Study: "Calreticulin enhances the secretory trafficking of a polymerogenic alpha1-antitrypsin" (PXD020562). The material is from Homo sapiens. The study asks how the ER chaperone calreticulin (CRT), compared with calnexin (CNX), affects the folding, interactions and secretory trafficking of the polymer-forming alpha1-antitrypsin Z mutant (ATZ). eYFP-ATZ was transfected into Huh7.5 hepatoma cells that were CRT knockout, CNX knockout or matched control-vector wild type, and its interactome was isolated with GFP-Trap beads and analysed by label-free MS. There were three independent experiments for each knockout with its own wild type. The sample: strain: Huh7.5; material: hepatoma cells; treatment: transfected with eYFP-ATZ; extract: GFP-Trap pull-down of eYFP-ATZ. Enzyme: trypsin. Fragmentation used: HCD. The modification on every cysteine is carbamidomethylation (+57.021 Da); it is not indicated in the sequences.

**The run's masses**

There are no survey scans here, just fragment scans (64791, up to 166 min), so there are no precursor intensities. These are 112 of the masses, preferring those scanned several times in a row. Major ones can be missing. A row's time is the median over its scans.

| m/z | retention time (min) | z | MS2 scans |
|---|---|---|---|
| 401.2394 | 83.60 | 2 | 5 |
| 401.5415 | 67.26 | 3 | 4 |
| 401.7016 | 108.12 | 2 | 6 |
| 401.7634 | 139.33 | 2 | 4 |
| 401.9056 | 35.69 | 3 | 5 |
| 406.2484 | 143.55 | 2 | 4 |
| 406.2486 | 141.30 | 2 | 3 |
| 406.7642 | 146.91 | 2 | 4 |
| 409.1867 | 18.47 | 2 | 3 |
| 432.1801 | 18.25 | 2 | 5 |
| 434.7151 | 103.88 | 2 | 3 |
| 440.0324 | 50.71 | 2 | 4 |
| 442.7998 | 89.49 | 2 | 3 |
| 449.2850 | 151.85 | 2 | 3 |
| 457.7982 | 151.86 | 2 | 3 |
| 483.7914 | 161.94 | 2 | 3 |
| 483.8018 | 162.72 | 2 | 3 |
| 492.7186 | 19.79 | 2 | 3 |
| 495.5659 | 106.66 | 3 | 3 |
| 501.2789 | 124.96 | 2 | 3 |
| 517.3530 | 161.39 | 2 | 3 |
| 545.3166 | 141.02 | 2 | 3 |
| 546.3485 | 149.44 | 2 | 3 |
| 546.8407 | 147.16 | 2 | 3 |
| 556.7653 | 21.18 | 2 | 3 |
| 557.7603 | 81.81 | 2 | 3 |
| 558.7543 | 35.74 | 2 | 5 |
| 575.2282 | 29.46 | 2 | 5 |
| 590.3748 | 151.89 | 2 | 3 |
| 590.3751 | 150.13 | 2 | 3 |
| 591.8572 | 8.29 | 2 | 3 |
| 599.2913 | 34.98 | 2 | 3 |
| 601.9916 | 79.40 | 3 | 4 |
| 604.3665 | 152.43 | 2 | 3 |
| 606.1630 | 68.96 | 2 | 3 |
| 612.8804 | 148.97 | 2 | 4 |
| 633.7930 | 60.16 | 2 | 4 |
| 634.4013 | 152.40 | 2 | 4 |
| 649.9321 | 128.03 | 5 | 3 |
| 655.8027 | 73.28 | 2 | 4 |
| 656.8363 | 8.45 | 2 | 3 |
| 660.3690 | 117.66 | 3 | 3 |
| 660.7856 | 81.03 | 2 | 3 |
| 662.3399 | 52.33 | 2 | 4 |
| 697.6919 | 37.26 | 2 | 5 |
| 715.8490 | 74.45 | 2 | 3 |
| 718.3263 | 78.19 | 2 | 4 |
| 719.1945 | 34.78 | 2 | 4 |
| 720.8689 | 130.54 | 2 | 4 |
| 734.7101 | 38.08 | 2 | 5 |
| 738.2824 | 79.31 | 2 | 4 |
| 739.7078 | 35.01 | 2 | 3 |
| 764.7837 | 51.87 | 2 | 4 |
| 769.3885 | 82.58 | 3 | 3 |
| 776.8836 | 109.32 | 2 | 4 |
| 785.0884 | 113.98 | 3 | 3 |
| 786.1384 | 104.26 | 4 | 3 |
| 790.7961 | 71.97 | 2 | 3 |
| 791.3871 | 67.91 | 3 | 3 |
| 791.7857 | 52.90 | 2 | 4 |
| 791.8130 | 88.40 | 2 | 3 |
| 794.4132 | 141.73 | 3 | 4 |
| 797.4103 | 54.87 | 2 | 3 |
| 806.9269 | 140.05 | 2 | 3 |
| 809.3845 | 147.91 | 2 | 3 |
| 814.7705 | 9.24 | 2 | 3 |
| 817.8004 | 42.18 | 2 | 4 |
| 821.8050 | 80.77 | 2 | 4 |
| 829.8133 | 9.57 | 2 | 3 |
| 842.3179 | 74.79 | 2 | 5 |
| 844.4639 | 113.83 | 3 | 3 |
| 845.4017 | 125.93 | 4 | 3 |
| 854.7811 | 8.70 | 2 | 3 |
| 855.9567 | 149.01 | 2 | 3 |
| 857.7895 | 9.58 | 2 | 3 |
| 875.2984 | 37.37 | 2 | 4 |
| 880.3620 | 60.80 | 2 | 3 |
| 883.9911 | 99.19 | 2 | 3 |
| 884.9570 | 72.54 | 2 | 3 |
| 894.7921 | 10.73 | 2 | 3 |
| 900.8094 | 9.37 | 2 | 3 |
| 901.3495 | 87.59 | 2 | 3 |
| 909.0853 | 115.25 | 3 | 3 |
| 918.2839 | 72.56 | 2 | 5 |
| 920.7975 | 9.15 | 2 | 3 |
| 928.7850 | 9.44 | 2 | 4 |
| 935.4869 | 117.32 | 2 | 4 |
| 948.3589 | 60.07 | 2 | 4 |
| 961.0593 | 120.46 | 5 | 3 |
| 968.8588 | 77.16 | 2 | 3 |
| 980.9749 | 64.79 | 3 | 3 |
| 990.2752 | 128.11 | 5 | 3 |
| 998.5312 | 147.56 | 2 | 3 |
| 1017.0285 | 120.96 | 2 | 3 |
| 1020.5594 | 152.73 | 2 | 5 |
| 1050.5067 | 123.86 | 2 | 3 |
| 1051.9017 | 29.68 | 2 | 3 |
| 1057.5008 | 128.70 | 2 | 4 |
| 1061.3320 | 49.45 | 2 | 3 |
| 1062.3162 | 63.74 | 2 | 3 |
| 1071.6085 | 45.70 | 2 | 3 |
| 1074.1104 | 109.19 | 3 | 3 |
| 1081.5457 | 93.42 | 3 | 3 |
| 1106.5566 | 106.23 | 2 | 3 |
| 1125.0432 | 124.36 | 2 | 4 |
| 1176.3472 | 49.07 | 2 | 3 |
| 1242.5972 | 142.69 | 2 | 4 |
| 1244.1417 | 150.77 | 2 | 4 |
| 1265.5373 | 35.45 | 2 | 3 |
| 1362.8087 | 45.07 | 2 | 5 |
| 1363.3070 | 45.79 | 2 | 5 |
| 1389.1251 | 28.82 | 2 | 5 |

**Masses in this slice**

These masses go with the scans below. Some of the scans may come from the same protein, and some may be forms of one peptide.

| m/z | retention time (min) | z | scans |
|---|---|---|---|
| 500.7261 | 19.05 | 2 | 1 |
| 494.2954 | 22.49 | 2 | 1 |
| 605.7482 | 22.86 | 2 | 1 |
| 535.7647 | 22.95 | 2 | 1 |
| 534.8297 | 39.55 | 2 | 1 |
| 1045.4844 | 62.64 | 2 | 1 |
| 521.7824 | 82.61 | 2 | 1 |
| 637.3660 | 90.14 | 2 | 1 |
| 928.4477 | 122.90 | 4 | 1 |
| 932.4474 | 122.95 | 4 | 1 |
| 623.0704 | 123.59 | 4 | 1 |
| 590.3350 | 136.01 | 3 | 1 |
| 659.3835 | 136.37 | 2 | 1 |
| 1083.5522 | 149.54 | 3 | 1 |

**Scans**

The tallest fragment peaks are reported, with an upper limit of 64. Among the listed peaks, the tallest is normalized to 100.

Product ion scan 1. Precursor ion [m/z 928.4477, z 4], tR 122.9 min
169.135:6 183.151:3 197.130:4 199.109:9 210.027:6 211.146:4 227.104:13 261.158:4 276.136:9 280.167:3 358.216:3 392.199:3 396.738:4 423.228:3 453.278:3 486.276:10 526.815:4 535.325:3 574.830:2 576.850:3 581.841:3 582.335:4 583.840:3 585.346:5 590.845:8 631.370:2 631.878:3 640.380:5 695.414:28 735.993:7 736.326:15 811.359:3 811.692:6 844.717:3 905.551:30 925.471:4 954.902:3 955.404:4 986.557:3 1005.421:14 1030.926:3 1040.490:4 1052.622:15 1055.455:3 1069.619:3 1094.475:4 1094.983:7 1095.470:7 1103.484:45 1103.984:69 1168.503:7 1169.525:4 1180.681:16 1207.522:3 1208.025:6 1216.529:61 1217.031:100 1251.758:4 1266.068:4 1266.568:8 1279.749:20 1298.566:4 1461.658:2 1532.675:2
Candidate: KPTPASIPLFQVPEPVTSCEAYEEDRETFMNK [high]
Fragment assignments: 261.158: y2 +NK; 392.199: y3 +M; 925.471: y7; 1040.490: y8 +D; 1169.525: y9 +E; 1532.675: y12 +AYE; 954.902: y15²⁺ +SCE; 1005.421: y16²⁺ +T; 1103.484: y18²⁺ +PV; 735.993: y18³⁺; 1216.529: y20²⁺ +PE; 811.359: y20³⁺; 1266.068: y21²⁺ +V; 582.335: b6; 695.414: b7 +I; 396.738: b8²⁺ +P; 905.551: b9 +L; 453.278: b9²⁺; 1052.622: b10 +F; 526.815: b10²⁺; 1180.681: b11 +Q; 590.845: b11²⁺; 1279.749: b12 +V; 640.380: b12²⁺; 1094.475: y18-H2O²⁺; 1207.522: y20-H2O²⁺; 1208.025: y20-NH3²⁺; 581.841: b11-H2O²⁺; 631.370: b12-H2O²⁺; 1251.758: a12; 169.135: int(VP-CO); 183.151: int(IP-CO); 197.130: int(VP); 199.109: int(PT); 211.146: int(IP); 227.104: int(PE); 276.136: int(FQ); 358.216: int(PLF); 423.228: int(VPEP); 486.276: int(PLFQ); 585.346: int(PLFQV); 736.326: y18³⁺ isotope; 811.692: y20³⁺ isotope; 955.404: y15²⁺ isotope; 1094.983: y18-H2O²⁺ isotope; 1103.984: y18²⁺ isotope; 1217.031: y20²⁺ isotope; 1266.568: y21²⁺ isotope

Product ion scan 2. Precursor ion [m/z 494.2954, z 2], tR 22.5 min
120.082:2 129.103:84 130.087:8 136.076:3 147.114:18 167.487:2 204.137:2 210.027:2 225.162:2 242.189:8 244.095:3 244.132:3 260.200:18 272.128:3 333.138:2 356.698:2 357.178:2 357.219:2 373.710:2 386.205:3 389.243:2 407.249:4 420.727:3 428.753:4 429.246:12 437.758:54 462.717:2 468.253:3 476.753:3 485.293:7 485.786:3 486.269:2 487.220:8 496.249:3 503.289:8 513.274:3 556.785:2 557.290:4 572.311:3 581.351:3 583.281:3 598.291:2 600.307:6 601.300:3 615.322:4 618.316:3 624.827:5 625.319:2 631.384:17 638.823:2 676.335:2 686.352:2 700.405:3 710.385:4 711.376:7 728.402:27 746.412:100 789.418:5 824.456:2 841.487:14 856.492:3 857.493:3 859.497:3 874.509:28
Candidate: IKDKNELK [high]
Fragment assignments: 147.114: y1 +K; 260.200: y2 +L; 389.243: y3 +E; 503.289: y4 +N; 631.384: y5 +K; 746.412: y6 +D; 373.710: y6²⁺; 874.509: y7 +K; 437.758: y7²⁺; 242.189: b2 +IK; 357.219: b3 +D; 728.402: b6 +KNE; 841.487: b7 +L; 129.103: y1-H2O; 130.087: y1-NH3; 856.492: y7-H2O; 428.753: y7-H2O²⁺; 429.246: y7-NH3²⁺; 225.162: b2-NH3; 581.351: b5-H2O; 710.385: b6-H2O; 711.376: b6-NH3; 824.456: b7-NH3; 700.405: a6; 485.293: precursor-H2O²⁺; 485.786: precursor-NH3²⁺; 244.095: int(NE); 244.132: int(KD); 357.178: int(NEL); 486.269: int(KDKN); 487.220: int(DKNE)

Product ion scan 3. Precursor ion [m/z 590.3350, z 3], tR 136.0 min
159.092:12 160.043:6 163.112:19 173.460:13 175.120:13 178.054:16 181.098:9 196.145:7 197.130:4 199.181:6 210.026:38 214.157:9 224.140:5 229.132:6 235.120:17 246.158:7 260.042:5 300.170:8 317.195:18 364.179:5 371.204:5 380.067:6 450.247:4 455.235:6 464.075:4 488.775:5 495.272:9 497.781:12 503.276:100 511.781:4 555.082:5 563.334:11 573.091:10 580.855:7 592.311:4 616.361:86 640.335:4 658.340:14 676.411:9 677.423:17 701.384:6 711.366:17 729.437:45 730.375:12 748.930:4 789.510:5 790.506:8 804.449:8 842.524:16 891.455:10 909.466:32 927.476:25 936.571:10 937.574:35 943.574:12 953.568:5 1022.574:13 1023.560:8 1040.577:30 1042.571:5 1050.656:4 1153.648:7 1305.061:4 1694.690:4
Candidate: HPFLYAPTILLWAAR [high]
Fragment assignments: 175.120: y1 +R; 246.158: y2 +A; 317.195: y3 +A; 503.276: y4 +W; 616.361: y5 +L; 729.437: y6 +L; 842.524: y7 +I; 943.574: y8 +T; 235.120: b2 +HP; 495.272: b4 +FL; 658.340: b5 +Y; 927.476: b8 +APT; 1153.648: b10 +IL; 229.132: y2-NH3; 300.170: y3-NH3; 364.179: b3-H2O; 640.335: b5-H2O; 711.366: b6-H2O; 909.466: b8-H2O; 455.235: b8-H2O²⁺; 511.781: b9-H2O²⁺; 159.092: imm(W)

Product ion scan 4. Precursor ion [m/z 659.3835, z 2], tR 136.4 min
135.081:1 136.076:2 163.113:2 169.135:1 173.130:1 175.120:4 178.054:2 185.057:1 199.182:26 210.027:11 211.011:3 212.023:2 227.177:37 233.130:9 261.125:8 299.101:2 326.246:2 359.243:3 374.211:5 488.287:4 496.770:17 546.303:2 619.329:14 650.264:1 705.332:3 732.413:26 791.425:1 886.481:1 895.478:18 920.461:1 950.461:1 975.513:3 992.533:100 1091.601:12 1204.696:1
Candidate: LLVPYLMEAIR [high]
Fragment assignments: 175.120: y1 +R; 359.243: y3 +AI; 488.287: y4 +E; 619.329: y5 +M; 732.413: y6 +L; 895.478: y7 +Y; 992.533: y8 +P; 496.770: y8²⁺; 1091.601: y9 +V; 546.303: y9²⁺; 1204.696: y10 +L; 227.177: b2 +LL; 326.246: b3 +V; 975.513: y8-NH3; 199.182: a2; 233.130: int(PY-CO); 261.125: int(PY); 374.211: int(PYL); 705.332: int(PYLMEA); 136.076: imm(Y)

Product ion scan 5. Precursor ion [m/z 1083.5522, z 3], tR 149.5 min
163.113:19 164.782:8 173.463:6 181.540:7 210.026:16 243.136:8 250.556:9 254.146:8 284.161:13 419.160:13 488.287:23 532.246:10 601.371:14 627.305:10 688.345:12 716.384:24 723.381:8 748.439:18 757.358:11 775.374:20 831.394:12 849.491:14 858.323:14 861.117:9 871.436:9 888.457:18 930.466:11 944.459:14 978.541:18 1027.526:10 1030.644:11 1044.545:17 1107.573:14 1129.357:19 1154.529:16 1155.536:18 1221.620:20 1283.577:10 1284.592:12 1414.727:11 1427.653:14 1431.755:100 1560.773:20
Candidate: TSLLDNMIGVGDM[Oxidation]VLLEPLNEETFINNLK [fairly high]
Fragment assignments: 488.287: y4; 601.371: y5 +I; 748.439: y6 +F; 849.491: y7 +T; 978.541: y8 +E; 1107.573: y9 +E; 1221.620: y10 +N; 1431.755: y12 +PL; 716.384: y12²⁺; 775.374: b7; 888.457: b8 +I; 1044.545: b10 +GV; 1414.727: y12-NH3; 284.161: b3-H2O; 627.305: b6-NH3; 757.358: b7-H2O; 871.436: b8-NH3; 1027.526: b10-NH3; 243.136: int(LE); 419.160: int(VGDM[Oxidation])

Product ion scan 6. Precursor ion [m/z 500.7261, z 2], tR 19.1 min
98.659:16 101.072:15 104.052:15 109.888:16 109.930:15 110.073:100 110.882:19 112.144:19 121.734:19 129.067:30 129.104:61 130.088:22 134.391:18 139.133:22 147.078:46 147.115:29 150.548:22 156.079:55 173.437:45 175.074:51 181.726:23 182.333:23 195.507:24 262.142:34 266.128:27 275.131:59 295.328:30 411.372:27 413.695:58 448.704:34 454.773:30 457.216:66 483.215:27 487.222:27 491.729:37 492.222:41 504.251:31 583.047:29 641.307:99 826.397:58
Candidate: SSGQHQNDK [high]
Fragment assignments: 147.115: y1 +K; 262.142: y2 +D; 504.251: y4 +QN; 641.307: y5 +H; 826.397: y7 +GQ; 413.695: y7²⁺; 457.216: y8²⁺ +S; 175.074: b2 +SS; 129.104: y1-H2O; 130.088: y1-NH3; 487.222: y4-NH3; 448.704: y8-NH3²⁺; 147.078: a2; 491.729: precursor-H2O²⁺; 492.222: precursor-NH3²⁺; 266.128: int(QH); 101.072: imm(Q); 110.073: imm(H)

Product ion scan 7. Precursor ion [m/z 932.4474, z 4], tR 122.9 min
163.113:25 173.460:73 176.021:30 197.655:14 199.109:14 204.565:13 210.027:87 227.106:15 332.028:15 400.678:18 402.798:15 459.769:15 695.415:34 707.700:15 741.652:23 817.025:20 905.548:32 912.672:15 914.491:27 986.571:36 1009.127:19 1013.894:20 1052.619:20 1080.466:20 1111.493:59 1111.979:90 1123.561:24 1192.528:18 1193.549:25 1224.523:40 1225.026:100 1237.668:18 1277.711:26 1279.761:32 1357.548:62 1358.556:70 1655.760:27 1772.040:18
Relative to scan 1, this peptide measures about 16.00 Da heavier. Recurring here: scan 1's b7, b9, b10 and b12. Moved by the same mass, divided by the ion's charge: scan 1's y18²⁺ to 1111.493, y20²⁺ to 1224.523.
Candidate: KPTPASIPLFQVPEPVTSCEAYEEDRETFM[Oxidation]NK [low]
Fragment assignments: 1111.493: y18²⁺; 1224.523: y20²⁺ +PE; 695.415: b7; 905.548: b9 +PL; 1052.619: b10 +F; 1279.761: b12 +QV; 1192.528: y20-CH4SO²⁺; 1225.026: y20²⁺ isotope

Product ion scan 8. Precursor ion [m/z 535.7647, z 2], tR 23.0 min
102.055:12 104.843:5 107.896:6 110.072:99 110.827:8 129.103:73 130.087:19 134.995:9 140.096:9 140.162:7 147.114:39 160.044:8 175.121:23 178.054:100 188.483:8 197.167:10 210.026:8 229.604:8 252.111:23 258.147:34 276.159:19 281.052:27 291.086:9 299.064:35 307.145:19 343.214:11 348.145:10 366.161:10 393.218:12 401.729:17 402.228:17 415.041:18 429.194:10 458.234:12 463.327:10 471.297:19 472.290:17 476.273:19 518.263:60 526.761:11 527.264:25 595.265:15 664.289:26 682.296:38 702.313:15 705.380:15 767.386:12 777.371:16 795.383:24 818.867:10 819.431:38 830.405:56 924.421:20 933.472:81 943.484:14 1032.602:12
Candidate: HNNTQSLEK [high]
Fragment assignments: 147.114: y1 +K; 276.159: y2 +E; 476.273: y4 +SL; 705.380: y6 +TQ; 819.431: y7 +N; 933.472: y8 +N; 252.111: b2 +HN; 366.161: b3 +N; 595.265: b5 +TQ; 682.296: b6 +S; 795.383: b7 +L; 924.421: b8 +E; 129.103: y1-H2O; 130.087: y1-NH3; 258.147: y2-H2O; 458.234: y8-H2O²⁺; 348.145: b3-H2O; 664.289: b6-H2O; 777.371: b7-H2O; 767.386: a7; 526.761: precursor-H2O²⁺; 527.264: precursor-NH3²⁺; 102.055: imm(E); 110.072: imm(H)

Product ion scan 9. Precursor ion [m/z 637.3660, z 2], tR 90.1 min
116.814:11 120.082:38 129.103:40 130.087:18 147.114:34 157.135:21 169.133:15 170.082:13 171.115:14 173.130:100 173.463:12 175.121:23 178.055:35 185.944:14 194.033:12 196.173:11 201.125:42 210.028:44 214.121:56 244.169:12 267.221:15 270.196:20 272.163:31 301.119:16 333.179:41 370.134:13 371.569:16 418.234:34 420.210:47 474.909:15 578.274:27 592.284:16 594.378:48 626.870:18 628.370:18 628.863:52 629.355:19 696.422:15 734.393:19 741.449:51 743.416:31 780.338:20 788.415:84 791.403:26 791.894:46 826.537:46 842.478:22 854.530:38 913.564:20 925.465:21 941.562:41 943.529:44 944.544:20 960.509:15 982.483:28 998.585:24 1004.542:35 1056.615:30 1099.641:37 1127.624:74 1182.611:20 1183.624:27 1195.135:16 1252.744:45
Candidate: RLPLNFLSGEK [high]
Fragment assignments: 147.114: y1 +K; 333.179: y3 +GE; 420.210: y4 +S; 1004.542: y9; 270.196: b2 +RL; 594.378: b5 +PLN; 741.449: b6 +F; 854.530: b7 +L; 941.562: b8 +S; 998.585: b9 +G; 1127.624: b10 +E; 129.103: y1-H2O; 130.087: y1-NH3; 1099.641: y10-H2O; 826.537: a7; 913.564: a8; 628.370: precursor-H2O²⁺; 628.863: precursor-NH3²⁺; 120.082: imm(F)

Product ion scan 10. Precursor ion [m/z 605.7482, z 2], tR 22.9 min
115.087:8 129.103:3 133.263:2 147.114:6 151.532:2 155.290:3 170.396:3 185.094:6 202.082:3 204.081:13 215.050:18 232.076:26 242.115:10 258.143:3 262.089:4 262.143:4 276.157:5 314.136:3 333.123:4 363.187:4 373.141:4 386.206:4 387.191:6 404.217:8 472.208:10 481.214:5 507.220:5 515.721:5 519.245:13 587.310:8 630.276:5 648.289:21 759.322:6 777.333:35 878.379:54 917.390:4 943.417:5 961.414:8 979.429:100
Candidate: ACTTEEDQEK [high]
Fragment assignments: 147.114: y1 +K; 276.157: y2 +E; 404.217: y3 +Q; 519.245: y4 +D; 648.289: y5 +E; 777.333: y6 +E; 878.379: y7 +T; 979.429: y8 +T; 232.076: b2 +AC; 333.123: b3 +T; 129.103: y1-H2O; 258.143: y2-H2O; 386.206: y3-H2O; 387.191: y3-NH3; 630.276: y5-H2O; 759.322: y6-H2O; 961.414: y8-H2O; 481.214: y8-H2O²⁺; 204.081: a2; 262.089: int(CT); 373.141: int(EDQ)

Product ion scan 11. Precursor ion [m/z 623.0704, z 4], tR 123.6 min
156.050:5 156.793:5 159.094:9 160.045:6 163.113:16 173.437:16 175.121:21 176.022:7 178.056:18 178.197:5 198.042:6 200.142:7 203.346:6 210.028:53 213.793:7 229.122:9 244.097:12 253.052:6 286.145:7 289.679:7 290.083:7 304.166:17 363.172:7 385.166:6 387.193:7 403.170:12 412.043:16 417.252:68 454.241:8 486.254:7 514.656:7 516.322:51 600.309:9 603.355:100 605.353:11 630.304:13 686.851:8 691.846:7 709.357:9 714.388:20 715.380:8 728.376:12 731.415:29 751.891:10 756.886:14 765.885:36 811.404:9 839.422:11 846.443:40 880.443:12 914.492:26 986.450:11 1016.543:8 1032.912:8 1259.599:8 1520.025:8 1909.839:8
Candidate: DKNELKEICELTGIDQSVLER [high]
Fragment assignments: 175.121: y1 +R; 304.166: y2 +E; 417.252: y3 +L; 516.322: y4 +V; 603.355: y5 +S; 731.415: y6 +Q; 846.443: y7 +D; 1016.543: y9 +GI; 600.309: b5; 1259.599: b10; 630.304: b10²⁺; 686.851: b11²⁺ +L; 765.885: b13²⁺ +TG; 714.388: y6-NH3; 728.376: b12-H2O²⁺; 756.886: b13-H2O²⁺; 229.122: int(ID); 244.097: int(NE); 286.145: int(GID); 290.083: int(CE); 387.193: int(TGID); 403.170: int(EIC)

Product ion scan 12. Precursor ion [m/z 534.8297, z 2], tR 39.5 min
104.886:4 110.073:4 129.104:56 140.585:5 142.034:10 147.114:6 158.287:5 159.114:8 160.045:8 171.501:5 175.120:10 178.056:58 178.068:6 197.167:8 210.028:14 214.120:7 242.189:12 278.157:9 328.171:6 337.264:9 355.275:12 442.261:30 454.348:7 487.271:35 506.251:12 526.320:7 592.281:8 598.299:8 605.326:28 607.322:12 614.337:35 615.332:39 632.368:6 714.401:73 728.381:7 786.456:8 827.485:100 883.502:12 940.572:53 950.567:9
Candidate: KLIVQPNTR [high]
Fragment assignments: 175.120: y1 +R; 487.271: y4 +PNT; 615.332: y5 +Q; 714.401: y6 +V; 827.485: y7 +I; 940.572: y8 +L; 242.189: b2 +KL; 355.275: b3 +I; 454.348: b4 +V; 598.299: y5-NH3; 337.264: b3-H2O; 526.320: precursor-NH3²⁺

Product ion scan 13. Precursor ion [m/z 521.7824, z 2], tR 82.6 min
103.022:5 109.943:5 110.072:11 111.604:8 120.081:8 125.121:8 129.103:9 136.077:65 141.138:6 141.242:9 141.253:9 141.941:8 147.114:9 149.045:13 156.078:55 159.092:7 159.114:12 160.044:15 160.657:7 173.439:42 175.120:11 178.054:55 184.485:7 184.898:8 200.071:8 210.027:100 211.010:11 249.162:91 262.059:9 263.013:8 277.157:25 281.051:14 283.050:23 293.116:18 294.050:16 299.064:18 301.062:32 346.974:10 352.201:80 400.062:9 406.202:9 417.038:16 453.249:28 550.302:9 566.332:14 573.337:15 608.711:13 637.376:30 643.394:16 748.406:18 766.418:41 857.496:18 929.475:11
Candidate: LYEALTPVH [high]
Fragment assignments: 156.078: y1 +H; 352.201: y3 +PV; 453.249: y4 +T; 566.332: y5 +L; 637.376: y6 +A; 766.418: y7 +E; 929.475: y8 +Y; 277.157: b2 +LY; 406.202: b3 +E; 748.406: y7-H2O; 249.162: a2; 293.116: int(YE); 110.072: imm(H); 136.077: imm(Y)

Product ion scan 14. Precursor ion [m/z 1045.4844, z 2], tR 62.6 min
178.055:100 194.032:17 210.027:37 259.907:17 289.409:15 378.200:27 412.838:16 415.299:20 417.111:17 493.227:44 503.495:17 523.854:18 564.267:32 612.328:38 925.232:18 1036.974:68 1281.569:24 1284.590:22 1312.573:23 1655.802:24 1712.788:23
Candidate: TYLDLLCSMCDLSNASVK [low]
Fragment assignments: 1712.788: y15; 378.200: b3 +TYL; 493.227: b4 +D; 1036.974: precursor-NH3²⁺

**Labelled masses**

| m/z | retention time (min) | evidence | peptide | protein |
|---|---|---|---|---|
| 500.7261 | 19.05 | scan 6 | SSGQHQNDK | BSG |
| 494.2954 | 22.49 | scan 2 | IKDKNELK | MYO1B |
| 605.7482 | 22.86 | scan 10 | ACTTEEDQEK | GMPS |
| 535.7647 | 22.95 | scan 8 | HNNTQSLEK | SPTLC3 |
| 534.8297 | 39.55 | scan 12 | KLIVQPNTR | DPP3 |
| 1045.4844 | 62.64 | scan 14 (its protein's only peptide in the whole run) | TYLDLLCSMCDLSNASVK (uncertain) | SYNE1, if the peptide is right (rests on one peptide) |
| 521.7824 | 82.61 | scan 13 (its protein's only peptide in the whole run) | LYEALTPVH | CPSF3 (rests on one peptide) |
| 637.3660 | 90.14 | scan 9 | RLPLNFLSGEK | NAA15 |
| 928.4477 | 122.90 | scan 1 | KPTPASIPLFQVPEPVTSCEAYEEDRETFMNK | AFP |
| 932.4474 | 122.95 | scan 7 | KPTPASIPLFQVPEPVTSCEAYEEDRETFM[Oxidation]NK (uncertain) | AFP, if the peptide is right |
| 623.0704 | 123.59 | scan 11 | DKNELKEICELTGIDQSVLER | MYO1B |
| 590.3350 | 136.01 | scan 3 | HPFLYAPTILLWAAR | AFP |
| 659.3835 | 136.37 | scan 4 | LLVPYLMEAIR | HADH |
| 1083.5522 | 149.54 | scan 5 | TSLLDNMIGVGDM[Oxidation]VLLEPLNEETFINNLK | MYO1B |

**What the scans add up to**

- Scans 1 and 3: 2 peptides of Alpha-fetoprotein (AFP, P02771). These scans cover residues 130-161 and 170-184 of its 609 residues. Scan 7 may belong here too.
- Scans 2, 5 and 11: 3 peptides of Unconventional myosin-Ib (MYO1B, O43795). These scans cover residues 8-36 and 300-322 of its 1136 residues.